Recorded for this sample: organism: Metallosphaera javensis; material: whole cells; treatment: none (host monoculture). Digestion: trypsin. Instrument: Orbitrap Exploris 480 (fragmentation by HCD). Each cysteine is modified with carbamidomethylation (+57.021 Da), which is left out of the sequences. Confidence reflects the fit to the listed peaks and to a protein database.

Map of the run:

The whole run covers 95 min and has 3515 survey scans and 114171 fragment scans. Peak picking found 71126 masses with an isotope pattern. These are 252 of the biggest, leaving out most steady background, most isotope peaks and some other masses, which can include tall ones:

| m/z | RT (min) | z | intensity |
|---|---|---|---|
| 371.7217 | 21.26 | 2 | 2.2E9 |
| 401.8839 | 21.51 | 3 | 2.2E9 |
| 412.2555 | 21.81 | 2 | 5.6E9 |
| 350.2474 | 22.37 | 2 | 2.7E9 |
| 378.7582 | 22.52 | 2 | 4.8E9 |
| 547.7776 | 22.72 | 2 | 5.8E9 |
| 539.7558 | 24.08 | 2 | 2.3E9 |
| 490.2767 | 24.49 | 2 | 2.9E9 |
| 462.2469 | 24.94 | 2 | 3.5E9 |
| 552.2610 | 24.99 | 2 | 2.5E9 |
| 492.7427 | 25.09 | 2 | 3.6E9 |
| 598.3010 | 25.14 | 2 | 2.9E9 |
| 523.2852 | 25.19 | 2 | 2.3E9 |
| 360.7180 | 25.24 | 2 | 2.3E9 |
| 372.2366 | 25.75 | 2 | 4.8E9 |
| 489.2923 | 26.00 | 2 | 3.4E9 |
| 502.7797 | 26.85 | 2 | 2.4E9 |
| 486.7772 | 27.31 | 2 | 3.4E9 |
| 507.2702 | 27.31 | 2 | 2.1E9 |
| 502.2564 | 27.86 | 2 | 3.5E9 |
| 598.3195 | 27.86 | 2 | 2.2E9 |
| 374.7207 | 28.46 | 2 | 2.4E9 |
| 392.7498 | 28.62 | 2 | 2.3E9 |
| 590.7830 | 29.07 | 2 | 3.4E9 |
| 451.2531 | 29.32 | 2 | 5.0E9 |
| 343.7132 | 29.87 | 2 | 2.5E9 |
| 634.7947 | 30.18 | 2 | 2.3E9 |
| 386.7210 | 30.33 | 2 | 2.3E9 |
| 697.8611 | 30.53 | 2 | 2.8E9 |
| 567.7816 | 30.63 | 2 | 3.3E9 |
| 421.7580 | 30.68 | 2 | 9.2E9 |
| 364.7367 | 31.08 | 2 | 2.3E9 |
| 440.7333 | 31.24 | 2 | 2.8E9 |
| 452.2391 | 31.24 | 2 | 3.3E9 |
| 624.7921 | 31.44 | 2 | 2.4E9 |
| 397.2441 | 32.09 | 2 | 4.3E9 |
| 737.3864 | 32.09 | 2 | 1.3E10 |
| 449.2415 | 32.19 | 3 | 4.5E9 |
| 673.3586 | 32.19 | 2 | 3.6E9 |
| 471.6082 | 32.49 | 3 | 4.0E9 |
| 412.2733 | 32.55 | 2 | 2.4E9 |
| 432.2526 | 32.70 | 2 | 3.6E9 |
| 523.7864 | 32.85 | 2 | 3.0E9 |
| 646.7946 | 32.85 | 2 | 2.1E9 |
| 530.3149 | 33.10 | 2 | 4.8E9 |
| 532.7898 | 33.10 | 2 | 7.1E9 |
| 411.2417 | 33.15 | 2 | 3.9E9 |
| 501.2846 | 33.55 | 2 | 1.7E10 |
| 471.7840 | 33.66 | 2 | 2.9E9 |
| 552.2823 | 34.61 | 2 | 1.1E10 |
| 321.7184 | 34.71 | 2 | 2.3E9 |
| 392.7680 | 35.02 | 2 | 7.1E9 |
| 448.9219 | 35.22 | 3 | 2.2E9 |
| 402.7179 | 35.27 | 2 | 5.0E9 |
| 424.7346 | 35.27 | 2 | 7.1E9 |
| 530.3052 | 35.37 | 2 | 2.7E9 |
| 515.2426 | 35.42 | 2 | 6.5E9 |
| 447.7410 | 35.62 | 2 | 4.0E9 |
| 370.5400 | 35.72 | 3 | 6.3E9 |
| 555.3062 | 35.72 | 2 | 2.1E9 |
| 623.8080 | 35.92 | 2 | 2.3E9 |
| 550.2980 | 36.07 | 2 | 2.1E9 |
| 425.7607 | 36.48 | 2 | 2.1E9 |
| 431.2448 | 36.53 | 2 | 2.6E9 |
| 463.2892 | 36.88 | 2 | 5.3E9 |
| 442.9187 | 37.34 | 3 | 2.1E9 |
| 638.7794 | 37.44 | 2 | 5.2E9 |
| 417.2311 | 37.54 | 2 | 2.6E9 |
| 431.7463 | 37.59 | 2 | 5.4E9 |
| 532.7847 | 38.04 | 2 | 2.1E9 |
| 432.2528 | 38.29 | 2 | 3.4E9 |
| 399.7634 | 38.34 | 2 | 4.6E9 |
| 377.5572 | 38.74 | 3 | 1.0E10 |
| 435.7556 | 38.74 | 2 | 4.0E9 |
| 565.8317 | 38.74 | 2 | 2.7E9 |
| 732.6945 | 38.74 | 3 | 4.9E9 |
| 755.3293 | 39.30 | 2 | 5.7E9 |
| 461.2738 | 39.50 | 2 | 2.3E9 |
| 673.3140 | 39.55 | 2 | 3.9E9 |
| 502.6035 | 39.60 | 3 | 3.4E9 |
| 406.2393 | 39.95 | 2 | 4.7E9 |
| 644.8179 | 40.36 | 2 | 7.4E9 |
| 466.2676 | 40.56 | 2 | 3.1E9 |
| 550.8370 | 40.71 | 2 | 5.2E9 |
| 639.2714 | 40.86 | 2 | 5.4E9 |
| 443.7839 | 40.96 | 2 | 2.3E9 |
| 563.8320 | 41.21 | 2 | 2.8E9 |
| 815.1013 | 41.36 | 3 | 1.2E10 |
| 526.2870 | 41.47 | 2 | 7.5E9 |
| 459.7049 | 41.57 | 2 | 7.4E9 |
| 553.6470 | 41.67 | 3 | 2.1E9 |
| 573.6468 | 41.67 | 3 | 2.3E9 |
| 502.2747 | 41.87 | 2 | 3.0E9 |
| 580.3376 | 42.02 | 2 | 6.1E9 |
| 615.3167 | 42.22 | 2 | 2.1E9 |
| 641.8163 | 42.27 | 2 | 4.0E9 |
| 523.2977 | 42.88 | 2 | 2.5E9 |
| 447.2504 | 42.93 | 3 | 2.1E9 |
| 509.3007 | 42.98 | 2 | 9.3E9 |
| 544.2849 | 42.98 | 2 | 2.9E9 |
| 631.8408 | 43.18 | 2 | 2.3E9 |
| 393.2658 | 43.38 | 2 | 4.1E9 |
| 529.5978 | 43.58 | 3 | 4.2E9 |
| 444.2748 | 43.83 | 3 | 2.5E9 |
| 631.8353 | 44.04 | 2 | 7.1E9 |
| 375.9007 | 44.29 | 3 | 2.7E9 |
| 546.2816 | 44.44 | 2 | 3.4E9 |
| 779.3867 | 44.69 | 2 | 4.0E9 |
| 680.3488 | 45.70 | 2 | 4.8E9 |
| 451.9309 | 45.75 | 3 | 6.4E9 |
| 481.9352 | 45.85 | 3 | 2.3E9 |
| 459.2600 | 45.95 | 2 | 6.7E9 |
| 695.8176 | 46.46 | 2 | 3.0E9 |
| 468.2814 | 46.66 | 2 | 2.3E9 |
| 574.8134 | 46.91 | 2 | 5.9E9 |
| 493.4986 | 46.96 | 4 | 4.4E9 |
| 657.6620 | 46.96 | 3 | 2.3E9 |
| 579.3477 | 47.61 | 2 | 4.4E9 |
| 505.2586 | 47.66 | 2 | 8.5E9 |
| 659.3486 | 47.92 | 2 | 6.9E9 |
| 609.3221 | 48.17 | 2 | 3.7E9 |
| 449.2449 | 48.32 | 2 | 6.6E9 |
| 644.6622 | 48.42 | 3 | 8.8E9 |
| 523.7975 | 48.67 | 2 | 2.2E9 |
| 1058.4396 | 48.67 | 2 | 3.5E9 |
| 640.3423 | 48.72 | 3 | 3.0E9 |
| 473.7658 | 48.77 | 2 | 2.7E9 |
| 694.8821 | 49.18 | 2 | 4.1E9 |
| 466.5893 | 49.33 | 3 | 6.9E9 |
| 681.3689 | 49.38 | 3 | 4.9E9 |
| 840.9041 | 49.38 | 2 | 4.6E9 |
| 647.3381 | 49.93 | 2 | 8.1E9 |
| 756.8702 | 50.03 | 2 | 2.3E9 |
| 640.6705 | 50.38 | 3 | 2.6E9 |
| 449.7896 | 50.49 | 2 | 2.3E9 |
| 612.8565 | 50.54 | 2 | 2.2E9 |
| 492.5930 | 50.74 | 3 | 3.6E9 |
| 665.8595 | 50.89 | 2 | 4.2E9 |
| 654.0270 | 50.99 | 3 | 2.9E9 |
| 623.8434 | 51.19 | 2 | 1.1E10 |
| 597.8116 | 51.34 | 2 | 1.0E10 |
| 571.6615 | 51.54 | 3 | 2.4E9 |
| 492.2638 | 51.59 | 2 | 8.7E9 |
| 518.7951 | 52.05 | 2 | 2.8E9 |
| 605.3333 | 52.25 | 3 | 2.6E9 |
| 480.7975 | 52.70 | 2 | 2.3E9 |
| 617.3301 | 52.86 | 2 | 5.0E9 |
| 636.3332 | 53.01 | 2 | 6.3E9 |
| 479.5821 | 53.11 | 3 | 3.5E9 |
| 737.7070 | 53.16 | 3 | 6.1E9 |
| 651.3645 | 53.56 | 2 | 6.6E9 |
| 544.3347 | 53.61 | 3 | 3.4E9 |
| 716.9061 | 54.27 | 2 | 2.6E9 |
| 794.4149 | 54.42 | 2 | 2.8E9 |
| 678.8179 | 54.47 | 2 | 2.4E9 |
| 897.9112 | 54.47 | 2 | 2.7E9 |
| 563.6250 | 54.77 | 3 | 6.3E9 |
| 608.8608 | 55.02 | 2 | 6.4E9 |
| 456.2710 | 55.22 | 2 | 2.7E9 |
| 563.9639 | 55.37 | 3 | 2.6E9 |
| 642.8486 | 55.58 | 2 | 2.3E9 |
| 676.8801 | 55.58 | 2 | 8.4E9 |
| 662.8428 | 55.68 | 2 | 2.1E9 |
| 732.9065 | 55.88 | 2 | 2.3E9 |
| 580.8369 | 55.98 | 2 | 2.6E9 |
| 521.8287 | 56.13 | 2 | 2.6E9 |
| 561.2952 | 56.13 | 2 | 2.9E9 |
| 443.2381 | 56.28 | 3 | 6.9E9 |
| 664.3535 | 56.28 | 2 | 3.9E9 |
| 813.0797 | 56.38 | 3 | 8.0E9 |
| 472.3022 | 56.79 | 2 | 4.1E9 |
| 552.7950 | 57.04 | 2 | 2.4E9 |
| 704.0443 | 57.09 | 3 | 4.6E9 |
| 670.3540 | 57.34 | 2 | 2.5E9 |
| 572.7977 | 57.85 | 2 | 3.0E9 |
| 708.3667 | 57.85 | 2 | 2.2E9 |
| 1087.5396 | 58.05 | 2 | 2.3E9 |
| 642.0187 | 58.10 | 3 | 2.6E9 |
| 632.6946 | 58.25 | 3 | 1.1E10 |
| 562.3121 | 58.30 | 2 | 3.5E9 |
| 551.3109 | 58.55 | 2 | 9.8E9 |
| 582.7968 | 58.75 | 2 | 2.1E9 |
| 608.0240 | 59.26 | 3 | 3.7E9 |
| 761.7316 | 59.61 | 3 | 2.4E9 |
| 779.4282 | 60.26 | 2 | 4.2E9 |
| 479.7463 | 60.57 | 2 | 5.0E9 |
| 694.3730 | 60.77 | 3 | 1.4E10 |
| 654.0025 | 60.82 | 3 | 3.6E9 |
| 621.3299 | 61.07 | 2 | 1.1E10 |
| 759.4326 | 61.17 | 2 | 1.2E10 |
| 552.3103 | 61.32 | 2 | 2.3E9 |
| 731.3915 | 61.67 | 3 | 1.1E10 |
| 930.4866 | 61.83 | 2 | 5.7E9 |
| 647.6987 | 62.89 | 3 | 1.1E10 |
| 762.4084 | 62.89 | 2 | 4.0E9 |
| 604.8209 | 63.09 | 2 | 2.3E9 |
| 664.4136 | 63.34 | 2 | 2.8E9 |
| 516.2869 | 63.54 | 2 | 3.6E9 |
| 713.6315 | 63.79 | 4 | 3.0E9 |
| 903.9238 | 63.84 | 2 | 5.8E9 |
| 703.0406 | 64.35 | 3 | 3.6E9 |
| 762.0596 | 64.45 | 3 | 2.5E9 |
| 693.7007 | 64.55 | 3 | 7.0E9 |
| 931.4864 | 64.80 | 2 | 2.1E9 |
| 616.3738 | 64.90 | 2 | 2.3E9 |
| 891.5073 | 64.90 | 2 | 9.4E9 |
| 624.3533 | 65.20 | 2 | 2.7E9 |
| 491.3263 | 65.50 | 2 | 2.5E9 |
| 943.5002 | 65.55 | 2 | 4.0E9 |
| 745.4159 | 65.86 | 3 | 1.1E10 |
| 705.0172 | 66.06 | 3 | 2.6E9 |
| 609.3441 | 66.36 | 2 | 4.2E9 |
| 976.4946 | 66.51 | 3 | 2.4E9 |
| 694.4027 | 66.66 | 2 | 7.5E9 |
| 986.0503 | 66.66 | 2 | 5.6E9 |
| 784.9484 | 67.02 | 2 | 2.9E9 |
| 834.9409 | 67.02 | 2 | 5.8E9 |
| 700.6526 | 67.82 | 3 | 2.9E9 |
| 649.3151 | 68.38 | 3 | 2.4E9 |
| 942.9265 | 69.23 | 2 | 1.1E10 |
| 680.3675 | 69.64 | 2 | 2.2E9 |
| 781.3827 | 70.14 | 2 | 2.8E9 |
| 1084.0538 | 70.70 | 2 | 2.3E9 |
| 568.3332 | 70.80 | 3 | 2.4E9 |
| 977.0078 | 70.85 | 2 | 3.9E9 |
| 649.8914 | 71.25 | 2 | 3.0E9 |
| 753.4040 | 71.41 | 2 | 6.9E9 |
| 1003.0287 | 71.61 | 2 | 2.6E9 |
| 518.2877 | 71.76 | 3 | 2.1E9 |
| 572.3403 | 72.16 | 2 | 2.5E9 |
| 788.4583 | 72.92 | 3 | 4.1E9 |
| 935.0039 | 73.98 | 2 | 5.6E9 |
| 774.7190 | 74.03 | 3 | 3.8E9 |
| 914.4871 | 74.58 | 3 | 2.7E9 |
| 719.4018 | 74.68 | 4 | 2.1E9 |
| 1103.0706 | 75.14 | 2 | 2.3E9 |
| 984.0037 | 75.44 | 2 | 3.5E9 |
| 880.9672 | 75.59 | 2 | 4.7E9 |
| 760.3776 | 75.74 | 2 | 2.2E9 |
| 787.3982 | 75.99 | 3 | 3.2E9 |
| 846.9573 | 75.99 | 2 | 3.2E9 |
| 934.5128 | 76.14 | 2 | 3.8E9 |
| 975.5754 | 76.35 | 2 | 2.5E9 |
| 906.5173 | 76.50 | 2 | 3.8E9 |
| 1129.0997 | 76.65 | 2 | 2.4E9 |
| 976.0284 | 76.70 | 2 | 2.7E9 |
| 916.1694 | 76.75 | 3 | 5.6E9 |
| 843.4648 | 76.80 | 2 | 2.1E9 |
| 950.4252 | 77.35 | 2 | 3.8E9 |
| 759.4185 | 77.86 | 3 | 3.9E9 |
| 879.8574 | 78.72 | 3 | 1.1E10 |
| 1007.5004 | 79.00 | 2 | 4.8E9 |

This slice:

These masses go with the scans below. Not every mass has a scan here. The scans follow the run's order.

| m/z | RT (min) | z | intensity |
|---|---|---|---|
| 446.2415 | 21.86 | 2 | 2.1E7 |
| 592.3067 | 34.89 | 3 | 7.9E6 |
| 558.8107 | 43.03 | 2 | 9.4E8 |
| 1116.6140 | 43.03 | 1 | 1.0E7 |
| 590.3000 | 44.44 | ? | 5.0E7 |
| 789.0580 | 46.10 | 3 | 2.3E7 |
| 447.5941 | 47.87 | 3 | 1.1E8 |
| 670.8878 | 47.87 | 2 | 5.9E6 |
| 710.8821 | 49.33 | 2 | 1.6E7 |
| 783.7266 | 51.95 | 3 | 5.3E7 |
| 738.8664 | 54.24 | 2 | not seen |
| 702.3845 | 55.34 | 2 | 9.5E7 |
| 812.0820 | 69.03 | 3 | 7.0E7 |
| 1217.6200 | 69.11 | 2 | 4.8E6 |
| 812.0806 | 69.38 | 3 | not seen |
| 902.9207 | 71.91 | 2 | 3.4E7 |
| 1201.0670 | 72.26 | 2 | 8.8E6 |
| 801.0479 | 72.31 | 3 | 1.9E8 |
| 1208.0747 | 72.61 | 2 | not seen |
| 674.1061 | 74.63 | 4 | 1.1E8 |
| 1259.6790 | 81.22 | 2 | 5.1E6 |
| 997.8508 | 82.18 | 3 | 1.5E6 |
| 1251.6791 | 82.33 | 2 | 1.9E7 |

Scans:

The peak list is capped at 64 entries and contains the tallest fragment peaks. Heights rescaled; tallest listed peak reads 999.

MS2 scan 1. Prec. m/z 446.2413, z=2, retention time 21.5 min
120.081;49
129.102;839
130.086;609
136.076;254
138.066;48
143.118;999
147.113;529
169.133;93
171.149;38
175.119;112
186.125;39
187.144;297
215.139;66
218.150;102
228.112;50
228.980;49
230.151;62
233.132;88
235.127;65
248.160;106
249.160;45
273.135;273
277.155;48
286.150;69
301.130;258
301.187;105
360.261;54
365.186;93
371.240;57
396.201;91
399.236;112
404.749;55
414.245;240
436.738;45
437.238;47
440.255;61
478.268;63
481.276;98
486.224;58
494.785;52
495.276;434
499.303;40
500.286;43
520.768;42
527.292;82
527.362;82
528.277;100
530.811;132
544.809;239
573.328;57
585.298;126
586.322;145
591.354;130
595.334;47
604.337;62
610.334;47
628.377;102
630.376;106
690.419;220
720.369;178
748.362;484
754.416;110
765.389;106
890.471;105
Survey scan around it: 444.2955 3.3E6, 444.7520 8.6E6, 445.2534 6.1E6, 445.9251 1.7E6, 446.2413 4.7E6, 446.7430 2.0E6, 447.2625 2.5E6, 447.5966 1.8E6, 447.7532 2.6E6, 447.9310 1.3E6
Interpreted peaks:
y1: 147.11
y2: 218.15
y3: 365.19
y4: 478.27
y5: 591.35
y6: 754.42
b2: 301.13
b4: 527.29
y1-H2O: 129.10
y1-NH3: 130.09
y3-CH4SO: 301.19
y6-CH4SO: 690.42
b3-H2O: 396.20
b5-CH4SO: 610.33
a2: 273.14
a4: 499.30
p-CH4SO²⁺: 414.25
p-H2O²⁺: 437.24
immonium Y: 136.08
Assignment: HYLIM(+15.99)AK
Match probability: 0.99

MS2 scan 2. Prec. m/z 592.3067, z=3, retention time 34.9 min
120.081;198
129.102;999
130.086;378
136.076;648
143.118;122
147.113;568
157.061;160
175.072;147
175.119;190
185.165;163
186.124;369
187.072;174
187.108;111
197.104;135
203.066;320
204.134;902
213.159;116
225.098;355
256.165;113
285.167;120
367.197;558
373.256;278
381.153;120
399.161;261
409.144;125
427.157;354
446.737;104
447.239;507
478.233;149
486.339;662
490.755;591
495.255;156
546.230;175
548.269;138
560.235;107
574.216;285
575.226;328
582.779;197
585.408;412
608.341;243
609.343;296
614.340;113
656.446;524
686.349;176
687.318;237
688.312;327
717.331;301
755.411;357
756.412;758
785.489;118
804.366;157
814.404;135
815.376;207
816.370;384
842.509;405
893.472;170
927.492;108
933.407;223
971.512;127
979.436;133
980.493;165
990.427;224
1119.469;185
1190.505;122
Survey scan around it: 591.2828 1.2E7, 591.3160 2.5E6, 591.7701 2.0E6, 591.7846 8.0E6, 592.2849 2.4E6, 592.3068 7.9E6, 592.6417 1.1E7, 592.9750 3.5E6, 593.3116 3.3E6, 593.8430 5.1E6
Interpreted peaks:
y1: 175.12
y3: 373.26
y4: 486.34
y5: 585.41
y6: 656.45
y7: 785.49
y8: 842.51
b3: 285.17
b7: 717.33
b8: 804.37
b9: 933.41
b10: 990.43
b11: 1119.47
b11²⁺: 560.24
b12: 1190.51
immonium Y: 136.08
Assignment: AGRPGYDSEGEAVIVVR
Match probability: 0.99

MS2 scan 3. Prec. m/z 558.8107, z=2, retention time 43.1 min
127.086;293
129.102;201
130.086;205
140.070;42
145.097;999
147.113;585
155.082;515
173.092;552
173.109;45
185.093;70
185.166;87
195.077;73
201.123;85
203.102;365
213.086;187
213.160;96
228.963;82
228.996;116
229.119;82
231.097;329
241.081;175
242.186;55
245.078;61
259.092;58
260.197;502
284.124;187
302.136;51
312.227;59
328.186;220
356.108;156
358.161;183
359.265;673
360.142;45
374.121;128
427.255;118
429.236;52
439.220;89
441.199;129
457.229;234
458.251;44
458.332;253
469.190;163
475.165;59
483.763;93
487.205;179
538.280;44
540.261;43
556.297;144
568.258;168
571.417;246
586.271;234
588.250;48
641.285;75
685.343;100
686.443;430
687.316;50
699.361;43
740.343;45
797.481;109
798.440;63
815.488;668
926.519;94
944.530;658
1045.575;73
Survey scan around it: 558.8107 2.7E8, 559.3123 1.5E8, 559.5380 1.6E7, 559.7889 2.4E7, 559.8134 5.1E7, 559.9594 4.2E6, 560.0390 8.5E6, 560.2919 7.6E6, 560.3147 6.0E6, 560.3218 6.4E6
Interpreted peaks:
y1: 147.11
y2: 260.20
y3: 359.27
y4: 458.33
y5: 571.42
y6: 686.44
y7: 815.49
y8: 944.53
y9: 1045.58
b2: 173.09
b3: 302.14
y1-H2O: 129.10
y1-NH3: 130.09
y2-H2O: 242.19
y7-H2O: 797.48
y8-H2O: 926.52
b2-H2O: 155.08
b3-H2O: 284.12
b6-H2O: 641.29
b7-H2O: 740.34
a2: 145.10
int. LV-CO: 185.17
int. DL-CO: 201.12
int. TE-CO: 203.10
int. TE-H2O: 213.09
int. LV: 213.16
int. DL: 229.12
int. TE: 231.10
int. EE-H2O: 241.08
int. ED: 245.08
int. EE: 259.09
int. LVV: 312.23
int. DLV: 328.19
int. EED-H2O: 356.11
int. EDL: 358.16
int. TEE: 360.14
int. EED: 374.12
int. DLVV: 427.26
int. EDLV: 457.23
int. TEED: 475.17
int. EEDL: 487.21
Assignment: ATEEDLVVLK
Match probability: 0.99

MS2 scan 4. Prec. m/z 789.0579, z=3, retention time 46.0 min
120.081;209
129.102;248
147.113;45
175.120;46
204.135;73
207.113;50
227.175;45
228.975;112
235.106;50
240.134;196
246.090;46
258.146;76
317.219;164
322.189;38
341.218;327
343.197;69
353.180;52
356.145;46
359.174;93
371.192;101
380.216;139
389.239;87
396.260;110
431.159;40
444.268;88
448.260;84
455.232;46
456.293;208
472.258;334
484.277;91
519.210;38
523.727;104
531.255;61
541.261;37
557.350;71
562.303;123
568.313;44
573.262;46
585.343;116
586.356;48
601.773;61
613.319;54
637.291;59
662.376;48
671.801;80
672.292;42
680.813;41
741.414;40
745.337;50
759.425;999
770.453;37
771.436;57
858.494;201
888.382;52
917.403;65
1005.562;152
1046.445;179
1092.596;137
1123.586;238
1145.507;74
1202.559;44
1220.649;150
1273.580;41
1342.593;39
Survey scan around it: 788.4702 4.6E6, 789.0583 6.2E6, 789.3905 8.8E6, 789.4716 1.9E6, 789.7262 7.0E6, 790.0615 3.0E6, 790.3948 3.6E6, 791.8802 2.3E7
Interpreted peaks:
y1: 147.11
y3: 389.24
y6: 662.38
y7: 759.43
y7²⁺: 380.22
y8: 858.49
y9: 1005.56
y10: 1092.60
y12: 1220.65
b2: 258.15
b5: 541.26
b8: 917.40
b9: 1046.45
b9²⁺: 523.73
b10: 1145.51
b10²⁺: 573.26
b11²⁺: 601.77
b12: 1273.58
b12²⁺: 637.29
b13²⁺: 680.81
y1-H2O: 129.10
y7-H2O: 741.41
b2-H2O: 240.13
b13-H2O: 1342.59
b13-H2O²⁺: 671.80
b13-NH3²⁺: 672.29
b14-H2O²⁺: 745.34
int. SF-CO: 207.11
int. SF: 235.11
int. VPSS: 371.19
int. PGEM(+15.99): 431.16
int. PSSVI: 484.28
int. PSSVIE: 613.32
immonium F: 120.08
Assignment: KEPGEM(+15.99)TQEVGASFVPSSVIEK
Match probability: 0.99

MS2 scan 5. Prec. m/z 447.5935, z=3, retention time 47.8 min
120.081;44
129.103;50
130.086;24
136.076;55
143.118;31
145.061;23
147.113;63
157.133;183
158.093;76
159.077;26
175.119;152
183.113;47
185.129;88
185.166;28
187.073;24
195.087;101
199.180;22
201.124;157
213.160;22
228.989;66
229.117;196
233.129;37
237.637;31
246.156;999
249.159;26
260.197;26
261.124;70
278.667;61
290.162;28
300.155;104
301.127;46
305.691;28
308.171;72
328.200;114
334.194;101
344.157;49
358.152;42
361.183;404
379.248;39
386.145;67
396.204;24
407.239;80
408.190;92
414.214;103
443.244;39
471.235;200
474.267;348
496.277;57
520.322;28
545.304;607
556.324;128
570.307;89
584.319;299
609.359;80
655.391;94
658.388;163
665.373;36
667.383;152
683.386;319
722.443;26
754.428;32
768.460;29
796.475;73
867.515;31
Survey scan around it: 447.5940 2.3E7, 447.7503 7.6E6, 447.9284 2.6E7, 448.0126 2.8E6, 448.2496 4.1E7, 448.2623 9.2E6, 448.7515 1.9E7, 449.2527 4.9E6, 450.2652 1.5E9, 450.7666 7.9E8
Interpreted peaks:
y1: 175.12
y2: 246.16
y3: 361.18
y4: 474.27
y4²⁺: 237.64
y5: 545.30
y6: 658.39
b3: 414.21
b4: 471.24
b5: 584.32
b6: 683.39
b7: 796.48
b8: 867.52
y1-NH3: 158.09
y3-NH3: 344.16
b3-H2O: 396.20
b6-H2O: 665.37
a2: 249.16
a5: 556.32
a6: 655.39
int. LA-CO: 157.13
int. DA-CO: 159.08
int. LA: 185.13
int. LV-CO: 185.17
int. DA: 187.07
int. HG: 195.09
int. LD-CO: 201.12
int. LV: 213.16
int. LD: 229.12
int. ALD: 300.16
int. HGL: 308.17
int. YHG: 358.15
int. HGLV: 407.24
immonium Y: 136.08
Assignment: LYHGLVLALDAR
Match probability: 0.99

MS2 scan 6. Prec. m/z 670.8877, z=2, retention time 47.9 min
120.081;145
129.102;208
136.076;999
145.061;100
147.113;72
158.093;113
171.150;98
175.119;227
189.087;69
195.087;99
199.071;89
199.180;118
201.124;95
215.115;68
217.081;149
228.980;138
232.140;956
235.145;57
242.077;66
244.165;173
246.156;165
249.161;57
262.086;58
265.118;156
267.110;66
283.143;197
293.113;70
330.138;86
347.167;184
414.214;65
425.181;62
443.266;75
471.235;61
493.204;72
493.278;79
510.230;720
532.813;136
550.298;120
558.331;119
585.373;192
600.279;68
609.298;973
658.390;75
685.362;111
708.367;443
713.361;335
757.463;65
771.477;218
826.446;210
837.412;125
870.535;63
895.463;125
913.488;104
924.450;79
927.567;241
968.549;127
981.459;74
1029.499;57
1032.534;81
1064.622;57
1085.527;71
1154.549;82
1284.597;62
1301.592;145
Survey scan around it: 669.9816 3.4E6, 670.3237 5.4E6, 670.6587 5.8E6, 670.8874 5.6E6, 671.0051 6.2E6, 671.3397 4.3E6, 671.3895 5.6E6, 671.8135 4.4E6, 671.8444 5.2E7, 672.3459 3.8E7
Same neutral mass as scan 5, in a different charge state and at about the same time. Shared peaks include scan 5's b3, b4, y1, y2 and y6.
Interpreted peaks:
y1: 175.12
y2: 246.16
y6: 658.39
y7: 757.46
y8: 870.54
y9: 927.57
y10: 1064.62
y10²⁺: 532.81
b3: 414.21
b4: 471.24
y1-NH3: 158.09
a2: 249.16
immonium Y: 136.08
Assignment: LYHGLVLALDAR
Match probability: 0.99

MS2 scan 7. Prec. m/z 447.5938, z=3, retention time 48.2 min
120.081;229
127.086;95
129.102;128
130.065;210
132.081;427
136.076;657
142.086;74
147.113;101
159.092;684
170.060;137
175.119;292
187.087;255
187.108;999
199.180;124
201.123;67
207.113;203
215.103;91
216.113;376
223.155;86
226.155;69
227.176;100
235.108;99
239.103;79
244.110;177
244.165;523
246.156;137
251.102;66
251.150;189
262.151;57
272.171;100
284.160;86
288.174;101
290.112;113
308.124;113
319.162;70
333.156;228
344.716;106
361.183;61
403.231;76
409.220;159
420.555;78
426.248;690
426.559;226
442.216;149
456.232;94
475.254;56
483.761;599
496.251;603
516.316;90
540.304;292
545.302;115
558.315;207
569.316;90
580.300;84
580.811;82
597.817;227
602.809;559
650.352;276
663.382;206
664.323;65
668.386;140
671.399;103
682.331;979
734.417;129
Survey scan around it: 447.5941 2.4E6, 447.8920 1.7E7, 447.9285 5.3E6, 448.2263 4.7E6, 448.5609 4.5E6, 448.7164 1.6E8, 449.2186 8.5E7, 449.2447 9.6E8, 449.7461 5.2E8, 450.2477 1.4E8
Same precursor as scan 5 and at about the same time. The peaks in common include scan 5's y1, y2, y3 and y5.
Interpreted peaks:
y1: 175.12
y2: 246.16
y3: 361.18
y5: 545.30
immonium Y: 136.08
Assignment: LYHGLVLALDAR
Match probability: 0.90

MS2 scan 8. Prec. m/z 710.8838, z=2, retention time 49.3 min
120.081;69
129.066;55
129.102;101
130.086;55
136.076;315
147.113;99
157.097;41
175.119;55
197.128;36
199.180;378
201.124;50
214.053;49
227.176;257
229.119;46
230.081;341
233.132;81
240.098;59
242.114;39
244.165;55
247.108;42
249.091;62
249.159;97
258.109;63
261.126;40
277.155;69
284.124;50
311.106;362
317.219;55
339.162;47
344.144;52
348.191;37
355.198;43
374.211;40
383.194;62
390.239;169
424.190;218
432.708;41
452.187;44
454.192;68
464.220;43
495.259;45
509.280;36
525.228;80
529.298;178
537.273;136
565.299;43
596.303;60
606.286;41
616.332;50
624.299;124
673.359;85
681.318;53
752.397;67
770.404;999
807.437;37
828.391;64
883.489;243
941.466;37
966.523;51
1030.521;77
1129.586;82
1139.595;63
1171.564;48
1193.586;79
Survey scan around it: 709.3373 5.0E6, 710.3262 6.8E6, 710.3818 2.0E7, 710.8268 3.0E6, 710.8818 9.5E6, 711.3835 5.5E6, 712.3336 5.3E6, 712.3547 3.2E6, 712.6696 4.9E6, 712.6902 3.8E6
Interpreted peaks:
y1: 147.11
y3: 317.22
y5: 529.30
y6: 616.33
y7: 673.36
y8: 770.40
y9: 883.49
y10: 1030.52
y11: 1193.59
b2: 227.18
b3: 390.24
b4: 537.27
y1-H2O: 129.10
y1-NH3: 130.09
y8-H2O: 752.40
y10-CH4SO: 966.52
y11-CH4SO: 1129.59
a2: 199.18
a4: 509.28
int. M(+15.99)L-CO: 233.13
int. PGS: 242.11
int. IY-CO: 249.16
int. M(+15.99)L: 261.13
int. IY: 277.16
int. PDA: 284.12
int. YM(+15.99): 311.11
int. LPGS: 355.20
int. PDAV: 383.19
int. IYM(+15.99): 424.19
int. PGSPD: 454.19
int. PGSPDA: 525.23
immonium Y: 136.08
Assignment: IIYM(+15.99)LPGSPDAVK isolated at M+1
Match probability: 0.99

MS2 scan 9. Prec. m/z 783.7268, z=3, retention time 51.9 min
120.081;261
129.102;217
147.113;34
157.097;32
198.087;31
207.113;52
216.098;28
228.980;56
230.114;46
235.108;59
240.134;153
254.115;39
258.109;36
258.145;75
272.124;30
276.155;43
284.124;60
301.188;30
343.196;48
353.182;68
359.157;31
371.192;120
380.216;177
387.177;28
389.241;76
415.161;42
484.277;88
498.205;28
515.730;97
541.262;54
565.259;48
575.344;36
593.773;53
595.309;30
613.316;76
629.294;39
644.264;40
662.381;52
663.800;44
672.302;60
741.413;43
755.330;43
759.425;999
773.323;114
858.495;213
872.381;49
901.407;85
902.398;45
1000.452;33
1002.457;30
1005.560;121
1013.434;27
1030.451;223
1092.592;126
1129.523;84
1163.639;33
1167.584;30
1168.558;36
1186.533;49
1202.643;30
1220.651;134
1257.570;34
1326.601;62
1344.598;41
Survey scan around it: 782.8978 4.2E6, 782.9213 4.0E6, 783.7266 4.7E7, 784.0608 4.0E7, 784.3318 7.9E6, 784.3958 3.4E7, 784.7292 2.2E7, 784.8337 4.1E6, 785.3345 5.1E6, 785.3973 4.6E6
Against scan 4, this peptide measures about 15.99 Da lighter. Shared peaks include that scan's y3, y6, y7, y7²⁺, y8, y9, y10 and y12. Moved by the same mass, divided by the ion's charge: scan 4's b8 to 901.41, b9 to 1030.45, b9²⁺ to 515.73, b10 to 1129.52, b10²⁺ to 565.26.
Interpreted peaks:
y1: 147.11
y2: 276.16
y3: 389.24
y5: 575.34
y6: 662.38
y7: 759.43
y7²⁺: 380.22
y8: 858.50
y9: 1005.56
y10: 1092.59
y11: 1163.64
y12: 1220.65
b2: 258.15
b5: 541.26
b6: 672.30
b7²⁺: 387.18
b8: 901.41
b9: 1030.45
b9²⁺: 515.73
b10: 1129.52
b10²⁺: 565.26
b11: 1186.53
b11²⁺: 593.77
b12: 1257.57
b12²⁺: 629.29
b13: 1344.60
y1-H2O: 129.10
y7-H2O: 741.41
y12-H2O: 1202.64
b2-H2O: 240.13
b7-H2O: 755.33
b9-NH3: 1013.43
b13-H2O: 1326.60
b13-H2O²⁺: 663.80
a9: 1002.46
int. VG: 157.10
int. GAS-H2O: 198.09
int. SF-CO: 207.11
int. GAS: 216.10
int. TQ: 230.11
int. SF: 235.11
int. PSS-H2O: 254.12
int. QE: 258.11
int. PSS: 272.12
int. EPG: 284.12
int. TQE: 359.16
int. VPSS: 371.19
int. PSSVI: 484.28
int. PSSVIE: 613.32
immonium F: 120.08
Assignment: KEPGEMTQEVGASFVPSSVIEK
Match probability: 0.99

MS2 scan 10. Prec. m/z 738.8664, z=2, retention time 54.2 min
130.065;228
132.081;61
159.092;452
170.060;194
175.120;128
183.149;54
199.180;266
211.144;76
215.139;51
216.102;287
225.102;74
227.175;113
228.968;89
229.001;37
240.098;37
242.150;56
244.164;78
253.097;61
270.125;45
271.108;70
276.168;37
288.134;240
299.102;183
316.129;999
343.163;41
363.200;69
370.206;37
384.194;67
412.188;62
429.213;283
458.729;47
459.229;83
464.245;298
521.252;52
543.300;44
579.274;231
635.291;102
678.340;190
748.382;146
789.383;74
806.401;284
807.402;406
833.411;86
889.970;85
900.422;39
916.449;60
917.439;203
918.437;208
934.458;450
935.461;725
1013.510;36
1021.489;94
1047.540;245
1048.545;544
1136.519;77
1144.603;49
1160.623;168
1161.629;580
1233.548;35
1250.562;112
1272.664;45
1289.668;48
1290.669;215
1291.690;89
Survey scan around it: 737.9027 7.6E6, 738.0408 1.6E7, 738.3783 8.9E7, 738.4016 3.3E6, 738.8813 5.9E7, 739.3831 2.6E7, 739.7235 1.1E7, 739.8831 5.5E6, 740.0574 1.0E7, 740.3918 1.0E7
Interpreted peaks:
y1: 175.12
y4: 521.25
y5: 635.29
y6: 748.38
y7: 934.46
y8: 1021.49
y9: 1136.52
y10: 1250.56
b2: 227.18
y7-H2O: 916.45
y7-NH3: 917.44
y7-H2O²⁺: 458.73
y10-NH3: 1233.55
a2: 199.18
int. LND: 343.16
immonium W: 159.09
y7-NH3 isotope: 918.44
Assignment: LLNDSWLNSQMR
Match probability: 0.99
Likely co-fragmented peptide: WELLQQVDTSTR (2+), giving y2 276.17, b2 316.13, y3 363.20, b3 429.21, y4 464.25, y5 579.27, y6 678.34, y7 806.40, y9 1047.54, y10 1160.62, y11 1289.67

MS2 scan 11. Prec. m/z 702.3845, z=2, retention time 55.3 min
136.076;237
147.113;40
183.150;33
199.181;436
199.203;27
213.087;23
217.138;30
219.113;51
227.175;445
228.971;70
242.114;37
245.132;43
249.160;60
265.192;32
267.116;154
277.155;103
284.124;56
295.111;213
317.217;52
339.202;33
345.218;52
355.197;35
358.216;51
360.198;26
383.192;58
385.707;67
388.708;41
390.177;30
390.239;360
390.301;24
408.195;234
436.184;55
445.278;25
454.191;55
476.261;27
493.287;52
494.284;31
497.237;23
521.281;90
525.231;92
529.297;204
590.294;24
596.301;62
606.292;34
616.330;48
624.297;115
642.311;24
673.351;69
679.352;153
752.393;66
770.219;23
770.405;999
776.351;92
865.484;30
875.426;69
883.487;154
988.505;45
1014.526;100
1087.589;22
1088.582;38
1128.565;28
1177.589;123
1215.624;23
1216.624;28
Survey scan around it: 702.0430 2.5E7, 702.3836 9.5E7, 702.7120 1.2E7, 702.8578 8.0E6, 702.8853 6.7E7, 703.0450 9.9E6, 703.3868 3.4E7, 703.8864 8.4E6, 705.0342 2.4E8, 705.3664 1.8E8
Interpreted peaks:
y1: 147.11
y3: 317.22
y5: 529.30
y6: 616.33
y7: 673.35
y8: 770.41
y8²⁺: 385.71
y9: 883.49
y10: 1014.53
y11: 1177.59
b2: 227.18
b3: 390.24
b4: 521.28
y8-H2O: 752.39
y9-H2O: 865.48
a2: 199.18
a4: 493.29
int. PD: 213.09
int. ML-CO: 217.14
int. PGS: 242.11
int. ML: 245.13
int. IY-CO: 249.16
int. YM-CO: 267.12
int. IY: 277.16
int. PDA: 284.12
int. YM: 295.11
int. LPGS: 355.20
int. PDAV: 383.19
int. IYM: 408.20
int. PGSPD: 454.19
int. PGSPDA: 525.23
immonium Y: 136.08
Assignment: IIYMLPGSPDAVK
Match probability: 0.99
Likely co-fragmented peptide: IHAATANPLQVVVAETEQGR (3+), giving y3 360.20, b7 679.35, y9 988.51, y11 1215.62

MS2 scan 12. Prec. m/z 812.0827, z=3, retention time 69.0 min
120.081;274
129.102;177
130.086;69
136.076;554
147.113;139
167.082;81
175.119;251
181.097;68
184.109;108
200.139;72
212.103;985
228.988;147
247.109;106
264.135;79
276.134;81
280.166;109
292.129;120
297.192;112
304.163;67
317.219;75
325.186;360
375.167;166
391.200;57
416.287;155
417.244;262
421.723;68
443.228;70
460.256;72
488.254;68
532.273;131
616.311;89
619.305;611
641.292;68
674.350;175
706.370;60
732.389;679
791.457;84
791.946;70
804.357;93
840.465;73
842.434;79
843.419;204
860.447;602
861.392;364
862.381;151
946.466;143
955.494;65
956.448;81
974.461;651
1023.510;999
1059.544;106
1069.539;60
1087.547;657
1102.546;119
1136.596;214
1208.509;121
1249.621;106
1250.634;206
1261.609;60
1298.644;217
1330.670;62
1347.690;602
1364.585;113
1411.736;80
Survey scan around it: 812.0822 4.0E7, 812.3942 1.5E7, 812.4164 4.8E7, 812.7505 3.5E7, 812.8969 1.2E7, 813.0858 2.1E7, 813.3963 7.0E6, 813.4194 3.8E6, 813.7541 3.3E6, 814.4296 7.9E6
Interpreted peaks:
y1: 175.12
y2: 304.16
y3: 417.24
y4: 532.27
y5: 619.31
y6: 732.39
y7: 860.45
y8: 1023.51
y9: 1136.60
y10: 1250.63
y11: 1347.69
y11²⁺: 674.35
b5: 641.29
b6: 804.36
b8: 974.46
b9: 1087.55
b11: 1298.64
b12: 1411.74
b12²⁺: 706.37
y7-H2O: 842.43
y7-NH3: 843.42
y7-H2O²⁺: 421.72
y11-NH3: 1330.67
b8-H2O: 956.45
b9-H2O: 1069.54
a8: 946.47
int. PN-CO: 184.11
int. PN: 212.10
int. YQ-CO: 264.14
int. YQ: 292.13
int. IPN: 325.19
int. NIY: 391.20
int. PNIY: 488.25
int. PNIYQ: 616.31
immonium Y: 136.08
Assignment: KYEYGYGIIPNIYQISDIER
Match probability: 0.99

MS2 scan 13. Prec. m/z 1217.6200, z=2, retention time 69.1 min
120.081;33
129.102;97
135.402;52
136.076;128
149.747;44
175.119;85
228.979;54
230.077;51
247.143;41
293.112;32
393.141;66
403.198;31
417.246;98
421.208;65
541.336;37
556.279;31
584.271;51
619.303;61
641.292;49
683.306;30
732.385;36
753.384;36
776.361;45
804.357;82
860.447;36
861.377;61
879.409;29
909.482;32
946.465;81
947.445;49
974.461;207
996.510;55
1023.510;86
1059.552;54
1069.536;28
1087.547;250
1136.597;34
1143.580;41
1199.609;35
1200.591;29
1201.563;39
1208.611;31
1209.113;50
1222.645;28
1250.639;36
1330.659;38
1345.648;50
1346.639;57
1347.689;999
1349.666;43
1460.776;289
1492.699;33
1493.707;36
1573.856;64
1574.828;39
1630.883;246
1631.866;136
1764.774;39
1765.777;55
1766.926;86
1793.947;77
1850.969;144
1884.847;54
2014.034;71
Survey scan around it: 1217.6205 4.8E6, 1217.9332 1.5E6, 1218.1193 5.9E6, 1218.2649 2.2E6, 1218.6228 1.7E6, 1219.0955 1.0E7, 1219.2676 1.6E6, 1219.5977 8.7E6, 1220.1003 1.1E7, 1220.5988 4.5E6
Same neutral mass as scan 12, in a different charge state and at about the same time. Recurring here: scan 12's y3, y5, y6, y7, y8, y9, y10 and y11.
Interpreted peaks:
y1: 175.12
y3: 417.25
y5: 619.30
y6: 732.39
y7: 860.45
y8: 1023.51
y9: 1136.60
y10: 1250.64
y11: 1347.69
y12: 1460.78
y13: 1573.86
y14: 1630.88
y15: 1793.95
y16: 1850.97
y17: 2014.03
b3: 421.21
b4: 584.27
b5: 641.29
b6: 804.36
b7: 861.38
b8: 974.46
b9: 1087.55
y11-NH3: 1330.66
b3-H2O: 403.20
b9-H2O: 1069.54
a4: 556.28
a6: 776.36
a8: 946.47
a9: 1059.55
p-H2O²⁺: 1208.61
p-NH3²⁺: 1209.11
int. YE: 293.11
immonium Y: 136.08
Assignment: KYEYGYGIIPNIYQISDIER
Match probability: 0.99

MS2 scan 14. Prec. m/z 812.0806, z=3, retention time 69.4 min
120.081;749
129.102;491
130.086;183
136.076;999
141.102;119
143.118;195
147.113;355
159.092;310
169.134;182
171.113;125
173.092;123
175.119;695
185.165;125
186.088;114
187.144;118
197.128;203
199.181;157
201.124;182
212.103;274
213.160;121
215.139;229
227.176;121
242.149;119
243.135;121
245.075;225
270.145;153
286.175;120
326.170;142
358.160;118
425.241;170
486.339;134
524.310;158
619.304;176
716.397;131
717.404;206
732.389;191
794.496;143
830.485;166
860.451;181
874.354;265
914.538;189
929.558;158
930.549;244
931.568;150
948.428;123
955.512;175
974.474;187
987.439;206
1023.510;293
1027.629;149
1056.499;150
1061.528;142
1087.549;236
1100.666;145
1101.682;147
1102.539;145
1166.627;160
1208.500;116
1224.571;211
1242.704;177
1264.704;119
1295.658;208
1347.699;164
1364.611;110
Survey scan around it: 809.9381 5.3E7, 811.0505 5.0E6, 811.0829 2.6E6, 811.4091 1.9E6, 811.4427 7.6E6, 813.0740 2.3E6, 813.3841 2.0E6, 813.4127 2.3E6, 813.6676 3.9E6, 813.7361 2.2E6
Same neutral mass as scan 13, in a different charge state and at about the same time. The peaks in common include that scan's b8, b9, y1, y5, y6, y7, y8 and y11.
Interpreted peaks:
y1: 175.12
y5: 619.30
y6: 732.39
y7: 860.45
y8: 1023.51
y11: 1347.70
b8: 974.47
b9: 1087.55
int. DIE: 358.16
immonium Y: 136.08
Assignment: KYEYGYGIIPNIYQISDIER
Match probability: 0.90

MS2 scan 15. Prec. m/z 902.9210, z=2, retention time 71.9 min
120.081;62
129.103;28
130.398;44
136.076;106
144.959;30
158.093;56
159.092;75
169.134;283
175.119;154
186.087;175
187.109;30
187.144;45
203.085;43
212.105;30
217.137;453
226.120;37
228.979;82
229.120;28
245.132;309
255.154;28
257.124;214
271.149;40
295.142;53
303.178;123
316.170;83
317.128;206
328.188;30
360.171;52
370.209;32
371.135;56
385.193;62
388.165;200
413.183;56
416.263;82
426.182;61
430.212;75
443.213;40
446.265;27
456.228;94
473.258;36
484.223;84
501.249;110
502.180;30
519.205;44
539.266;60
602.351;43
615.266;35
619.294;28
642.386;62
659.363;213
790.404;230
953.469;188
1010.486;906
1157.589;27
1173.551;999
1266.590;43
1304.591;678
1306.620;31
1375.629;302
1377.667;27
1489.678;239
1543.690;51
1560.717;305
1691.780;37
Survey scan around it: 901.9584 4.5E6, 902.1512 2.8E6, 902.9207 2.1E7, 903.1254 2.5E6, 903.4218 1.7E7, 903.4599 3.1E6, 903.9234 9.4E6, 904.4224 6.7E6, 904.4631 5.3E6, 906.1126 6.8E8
Interpreted peaks:
y1: 175.12
y3: 303.18
y4: 416.26
y6: 659.36
y7: 790.40
y8: 953.47
y9: 1010.49
y10: 1173.55
y11: 1304.59
y12: 1375.63
y13: 1489.68
y14: 1560.72
b2: 245.13
b3: 316.17
b4: 430.21
b5: 501.25
y1-NH3: 158.09
y14-NH3: 1543.69
b4-NH3: 413.18
b5-NH3: 484.22
b6-NH3: 615.27
a2: 217.14
a5: 473.26
int. AN: 186.09
int. MA: 203.09
int. ANA: 257.12
int. MAN: 317.13
int. MANA: 388.17
immonium Y: 136.08
immonium W: 159.09
Assignment: IMANAMYGYMGWLGAR
Match probability: 0.99

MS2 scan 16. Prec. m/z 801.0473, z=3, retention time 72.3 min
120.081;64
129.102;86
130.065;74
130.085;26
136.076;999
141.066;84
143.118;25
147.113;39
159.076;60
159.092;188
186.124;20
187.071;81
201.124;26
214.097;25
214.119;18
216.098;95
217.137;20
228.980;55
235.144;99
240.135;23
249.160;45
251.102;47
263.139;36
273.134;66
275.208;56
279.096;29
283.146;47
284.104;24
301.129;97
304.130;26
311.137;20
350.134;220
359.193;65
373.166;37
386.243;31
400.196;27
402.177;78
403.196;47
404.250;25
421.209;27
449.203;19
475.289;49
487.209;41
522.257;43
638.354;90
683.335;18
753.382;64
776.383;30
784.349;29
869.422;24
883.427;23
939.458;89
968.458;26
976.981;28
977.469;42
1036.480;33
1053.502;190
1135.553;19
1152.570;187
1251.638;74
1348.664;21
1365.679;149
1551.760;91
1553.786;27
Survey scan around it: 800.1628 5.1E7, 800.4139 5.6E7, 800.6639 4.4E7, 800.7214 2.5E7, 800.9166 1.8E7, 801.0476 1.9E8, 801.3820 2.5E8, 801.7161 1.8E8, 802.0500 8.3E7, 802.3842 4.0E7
Interpreted peaks:
y1: 147.11
y2: 275.21
y3: 404.25
y4: 475.29
y5: 638.35
y6: 753.38
y7: 939.46
y8: 1053.50
y9: 1152.57
y10: 1251.64
y11: 1365.68
y12: 1551.76
y12²⁺: 776.38
y13²⁺: 869.42
b2: 187.07
b3: 350.13
b4: 449.20
y1-H2O: 129.10
y1-NH3: 130.09
y3-H2O: 386.24
y8-NH3: 1036.48
y9-NH3: 1135.55
y11-NH3: 1348.66
y15-NH3²⁺: 968.46
a2: 159.08
a4: 421.21
int. NV-CO: 186.12
int. VT: 201.12
int. NV: 214.12
int. TN: 216.10
int. YV-CO: 235.14
int. DY-CO: 251.10
int. YV: 263.14
int. NW-CO: 273.13
int. DY: 279.10
int. NW: 301.13
int. WW: 373.17
int. WNV: 400.20
int. TNW: 402.18
int. NWW: 487.21
immonium Y: 136.08
immonium W: 159.09
Assignment: ADYVTNWWNVVNWDYAEKK
Match probability: 0.99

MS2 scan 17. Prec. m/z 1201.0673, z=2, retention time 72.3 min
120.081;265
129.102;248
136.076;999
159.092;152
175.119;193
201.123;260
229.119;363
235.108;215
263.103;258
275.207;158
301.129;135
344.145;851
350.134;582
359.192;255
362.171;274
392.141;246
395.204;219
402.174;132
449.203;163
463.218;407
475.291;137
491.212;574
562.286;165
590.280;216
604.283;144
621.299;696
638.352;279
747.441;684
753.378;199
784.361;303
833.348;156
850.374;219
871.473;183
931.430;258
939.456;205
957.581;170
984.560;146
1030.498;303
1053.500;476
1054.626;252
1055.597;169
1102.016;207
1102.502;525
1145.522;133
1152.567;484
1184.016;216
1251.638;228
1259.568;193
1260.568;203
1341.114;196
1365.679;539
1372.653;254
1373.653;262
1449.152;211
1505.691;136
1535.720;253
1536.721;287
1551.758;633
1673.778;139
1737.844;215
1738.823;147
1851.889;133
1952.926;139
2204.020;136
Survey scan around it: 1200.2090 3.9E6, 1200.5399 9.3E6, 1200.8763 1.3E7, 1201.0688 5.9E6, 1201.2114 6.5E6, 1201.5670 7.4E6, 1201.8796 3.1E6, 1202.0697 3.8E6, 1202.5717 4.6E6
Same neutral mass as scan 16, at another charge and at about the same time. Shared peaks include that scan's y5, y6, y7, y8, y9, y10, y11 and y12.
Interpreted peaks:
y2: 275.21
y4: 475.29
y5: 638.35
y6: 753.38
y7: 939.46
y8: 1053.50
y9: 1152.57
y10: 1251.64
y11: 1365.68
y12: 1551.76
y13: 1737.84
y14: 1851.89
y15: 1952.93
b3: 350.13
b4: 449.20
b7: 850.37
y1-H2O: 129.10
b7-NH3: 833.35
int. TNW: 402.17
immonium Y: 136.08
immonium W: 159.09
Assignment: ADYVTNWWNVVNWDYAEKK
Match probability: 0.98
Likely co-fragmented peptide: VEDFVITDGQEYPMSTNHYLNDVFYPEGYR (3+), giving y1 175.12, b2 229.12, b3 344.15, y3 395.20, b4 491.21, b5 590.28, y5 621.30, y6 784.36, y7 931.43, y8 1030.50, y9 1145.52, y10 1259.57, y11 1372.65, y12 1535.72

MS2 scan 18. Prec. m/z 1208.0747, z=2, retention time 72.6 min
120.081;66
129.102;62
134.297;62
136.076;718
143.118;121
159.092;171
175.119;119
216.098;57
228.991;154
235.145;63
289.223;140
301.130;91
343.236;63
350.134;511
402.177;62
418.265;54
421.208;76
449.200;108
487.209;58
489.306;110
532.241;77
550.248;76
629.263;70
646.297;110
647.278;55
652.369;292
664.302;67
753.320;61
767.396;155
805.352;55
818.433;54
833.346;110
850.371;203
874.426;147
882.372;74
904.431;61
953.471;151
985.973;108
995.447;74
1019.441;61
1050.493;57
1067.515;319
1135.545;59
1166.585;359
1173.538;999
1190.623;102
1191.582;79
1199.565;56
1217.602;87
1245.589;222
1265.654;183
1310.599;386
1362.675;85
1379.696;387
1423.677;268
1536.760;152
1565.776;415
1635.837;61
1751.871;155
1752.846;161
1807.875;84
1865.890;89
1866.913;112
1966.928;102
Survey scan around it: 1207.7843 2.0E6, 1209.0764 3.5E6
Relative to scan 16, this peptide measures about 14.01 Da heavier. Shared peaks include that scan's b3 and b4. Moved by the same mass: that scan's y2 to 289.22, y3 to 418.27, y4 to 489.31, y5 to 652.37, y6 to 767.40.
Interpreted peaks:
y2: 289.22
y3: 418.27
y4: 489.31
y5: 652.37
y6: 767.40
y7: 953.47
y8: 1067.52
y9: 1166.59
y10: 1265.65
y11: 1379.70
y12: 1565.78
y13: 1751.87
y14: 1865.89
y15: 1966.93
b3: 350.13
b4: 449.20
b5: 550.25
b6: 664.30
b7: 850.37
y1-H2O: 129.10
y8-NH3: 1050.49
y11-NH3: 1362.68
b5-H2O: 532.24
b7-NH3: 833.35
b8-NH3: 1019.44
a4: 421.21
p-NH3²⁺: 1199.57
int. TN: 216.10
int. NW: 301.13
int. TNW: 402.18
int. NWW: 487.21
immonium Y: 136.08
immonium W: 159.09
Assignment: ADYVTNWWNVVNWDYAEK(+14.02)K
Match probability: 0.70
Other contenders: ADYVTNWWNVVNWDYAEKK(+14.02) 0.15

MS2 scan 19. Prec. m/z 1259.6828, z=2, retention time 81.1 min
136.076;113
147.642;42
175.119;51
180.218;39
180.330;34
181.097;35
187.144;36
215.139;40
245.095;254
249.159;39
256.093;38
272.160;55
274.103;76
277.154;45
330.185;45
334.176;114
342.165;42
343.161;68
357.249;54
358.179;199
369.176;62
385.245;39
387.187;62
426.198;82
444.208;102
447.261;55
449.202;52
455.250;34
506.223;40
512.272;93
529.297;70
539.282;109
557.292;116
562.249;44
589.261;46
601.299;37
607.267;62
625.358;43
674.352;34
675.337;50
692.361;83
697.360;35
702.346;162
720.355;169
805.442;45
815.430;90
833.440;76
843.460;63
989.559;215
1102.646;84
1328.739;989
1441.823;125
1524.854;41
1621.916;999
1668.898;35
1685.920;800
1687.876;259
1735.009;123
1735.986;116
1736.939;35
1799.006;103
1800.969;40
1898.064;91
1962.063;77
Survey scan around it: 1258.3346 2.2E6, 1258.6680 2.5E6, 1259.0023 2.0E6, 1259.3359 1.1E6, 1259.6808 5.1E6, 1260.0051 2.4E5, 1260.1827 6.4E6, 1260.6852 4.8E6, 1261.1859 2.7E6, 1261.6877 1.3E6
Interpreted peaks:
y1: 175.12
y9: 989.56
y10: 1102.65
y12: 1328.74
y13: 1441.82
y15: 1685.92
y15²⁺: 843.46
y16: 1799.01
y17: 1962.06
b3: 274.10
b4: 387.19
b5: 444.21
b6: 557.29
b7: 720.36
b8: 833.44
y14-CH4SO: 1524.85
y15-CH4SO: 1621.92
y15-NH3: 1668.90
y17-CH4SO: 1898.06
b3-H2O: 256.09
b4-H2O: 369.18
b5-H2O: 426.20
b6-H2O: 539.28
b7-H2O: 702.35
b8-H2O: 815.43
a6: 529.30
a7: 692.36
a8: 805.44
int. TI-CO: 187.14
int. TI: 215.14
int. PM(+15.99): 245.10
int. IY-CO: 249.16
int. TIG: 272.16
int. IY: 277.15
int. GIY: 334.18
int. LPM(+15.99): 358.18
int. TIGI: 385.25
int. IGIY: 447.26
int. PM(+15.99)IPEL: 697.36
immonium Y: 136.08
Assignment: GDTIGIYLPM(+15.99)IPELPIFMLAAAR
Match probability: 0.90

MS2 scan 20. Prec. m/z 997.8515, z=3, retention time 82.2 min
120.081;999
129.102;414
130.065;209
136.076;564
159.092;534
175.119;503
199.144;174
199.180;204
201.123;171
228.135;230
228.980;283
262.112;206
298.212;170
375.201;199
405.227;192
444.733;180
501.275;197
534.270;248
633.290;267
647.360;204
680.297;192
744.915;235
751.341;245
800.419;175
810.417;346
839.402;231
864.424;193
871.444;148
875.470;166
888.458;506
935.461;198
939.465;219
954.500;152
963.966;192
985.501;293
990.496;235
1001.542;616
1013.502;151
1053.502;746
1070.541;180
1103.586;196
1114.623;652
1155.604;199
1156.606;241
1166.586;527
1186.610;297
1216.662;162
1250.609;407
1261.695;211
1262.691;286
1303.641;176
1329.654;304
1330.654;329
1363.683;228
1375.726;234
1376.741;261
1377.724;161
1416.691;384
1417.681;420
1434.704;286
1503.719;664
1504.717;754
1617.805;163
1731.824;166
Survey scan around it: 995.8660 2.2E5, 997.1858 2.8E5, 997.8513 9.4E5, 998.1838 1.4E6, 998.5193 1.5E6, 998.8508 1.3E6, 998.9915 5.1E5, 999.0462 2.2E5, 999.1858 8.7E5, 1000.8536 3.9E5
Interpreted peaks:
y1: 175.12
y3: 405.23
y4: 534.27
y5: 647.36
y6: 810.42
y7: 939.47
y8: 1053.50
y9: 1166.59
y10: 1329.65
y11: 1416.69
y12: 1503.72
b7: 888.46
b7²⁺: 444.73
b8: 1001.54
b8²⁺: 501.28
b9: 1114.62
b10: 1261.70
b11: 1375.73
b12²⁺: 744.92
int. LS: 201.12
int. IN: 228.14
int. LFN: 375.20
immonium F: 120.08
immonium Y: 136.08
b10 isotope: 1262.69
y10 isotope: 1330.65
b11 isotope: 1376.74
y12 isotope: 1504.72
Assignment: FREVINELLFNLSSYINEYLEMVR
Match probability: 0.99
Likely co-fragmented peptide: DGFAELISDLAIAGSVM(+15.99)DR (2+), giving b6 633.29, y7 751.34, y8 864.42, y9 935.46, y12 1250.61, y13 1363.68

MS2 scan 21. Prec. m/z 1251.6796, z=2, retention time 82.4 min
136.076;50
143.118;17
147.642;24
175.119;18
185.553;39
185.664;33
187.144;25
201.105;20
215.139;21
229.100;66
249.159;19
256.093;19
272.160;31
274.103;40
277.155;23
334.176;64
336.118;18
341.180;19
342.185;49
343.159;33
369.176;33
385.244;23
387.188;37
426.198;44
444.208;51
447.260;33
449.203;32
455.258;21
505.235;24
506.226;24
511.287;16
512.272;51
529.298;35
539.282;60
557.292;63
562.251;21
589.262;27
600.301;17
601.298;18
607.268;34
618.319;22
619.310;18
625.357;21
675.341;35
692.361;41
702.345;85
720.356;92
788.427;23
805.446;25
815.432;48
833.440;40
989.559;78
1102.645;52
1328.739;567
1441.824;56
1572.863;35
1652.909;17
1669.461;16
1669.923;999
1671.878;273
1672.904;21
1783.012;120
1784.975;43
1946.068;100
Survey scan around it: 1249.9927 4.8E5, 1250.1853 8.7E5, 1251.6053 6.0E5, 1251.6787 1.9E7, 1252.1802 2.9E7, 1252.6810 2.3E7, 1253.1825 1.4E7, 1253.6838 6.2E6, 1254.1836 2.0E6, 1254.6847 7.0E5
Compared with scan 19, the neutral mass is about 16.01 Da lighter. The peaks in common include that scan's b6, b7, b8, y1, y9, y10, y12 and y13. Shifted by that mass: that scan's y15 to 1669.92, y16 to 1783.01, y17 to 1946.07.
Interpreted peaks:
y1: 175.12
y9: 989.56
y10: 1102.65
y12: 1328.74
y13: 1441.82
y14: 1572.86
y15: 1669.92
y16: 1783.01
y17: 1946.07
b3: 274.10
b4: 387.19
b5: 444.21
b6: 557.29
b7: 720.36
b8: 833.44
b3-H2O: 256.09
b4-H2O: 369.18
b5-H2O: 426.20
b6-H2O: 539.28
b7-H2O: 702.35
b8-H2O: 815.43
a6: 529.30
a7: 692.36
a8: 805.45
int. TI-CO: 187.14
int. PM-CO: 201.11
int. TI: 215.14
int. PM: 229.10
int. IY-CO: 249.16
int. TIG: 272.16
int. IY: 277.16
int. GIY: 334.18
int. LPM: 342.19
int. TIGI: 385.24
int. IGIY: 447.26
immonium Y: 136.08
Assignment: GDTIGIYLPMIPELPIFMLAAAR
Match probability: 0.99

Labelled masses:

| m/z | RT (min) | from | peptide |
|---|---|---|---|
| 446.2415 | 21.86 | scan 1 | HYLIM(+15.99)AK |
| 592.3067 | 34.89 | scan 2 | AGRPGYDSEGEAVIVVR |
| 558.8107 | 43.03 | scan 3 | ATEEDLVVLK |
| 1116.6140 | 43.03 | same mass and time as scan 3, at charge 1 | ATEEDLVVLK |
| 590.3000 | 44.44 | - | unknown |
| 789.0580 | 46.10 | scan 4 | KEPGEM(+15.99)TQEVGASFVPSSVIEK |
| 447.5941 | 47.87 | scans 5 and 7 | LYHGLVLALDAR |
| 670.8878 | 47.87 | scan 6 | LYHGLVLALDAR |
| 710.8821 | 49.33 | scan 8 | IIYM(+15.99)LPGSPDAVK isolated at M+1 |
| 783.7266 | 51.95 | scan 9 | KEPGEMTQEVGASFVPSSVIEK |
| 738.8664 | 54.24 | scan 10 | LLNDSWLNSQMR |
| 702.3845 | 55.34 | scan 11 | IIYMLPGSPDAVK |
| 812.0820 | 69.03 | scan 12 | KYEYGYGIIPNIYQISDIER |
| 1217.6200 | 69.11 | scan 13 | KYEYGYGIIPNIYQISDIER |
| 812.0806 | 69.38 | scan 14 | KYEYGYGIIPNIYQISDIER |
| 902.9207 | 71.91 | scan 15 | IMANAMYGYMGWLGAR |
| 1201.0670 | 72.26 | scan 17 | ADYVTNWWNVVNWDYAEKK |
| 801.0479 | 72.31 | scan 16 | ADYVTNWWNVVNWDYAEKK |
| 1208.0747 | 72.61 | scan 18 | ADYVTNWWNVVNWDYAEK(+14.02)K (site uncertain) |
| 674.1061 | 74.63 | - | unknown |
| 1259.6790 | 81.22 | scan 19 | GDTIGIYLPM(+15.99)IPELPIFMLAAAR |
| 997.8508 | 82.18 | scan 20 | FREVINELLFNLSSYINEYLEMVR |
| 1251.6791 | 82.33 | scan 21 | GDTIGIYLPMIPELPIFMLAAAR |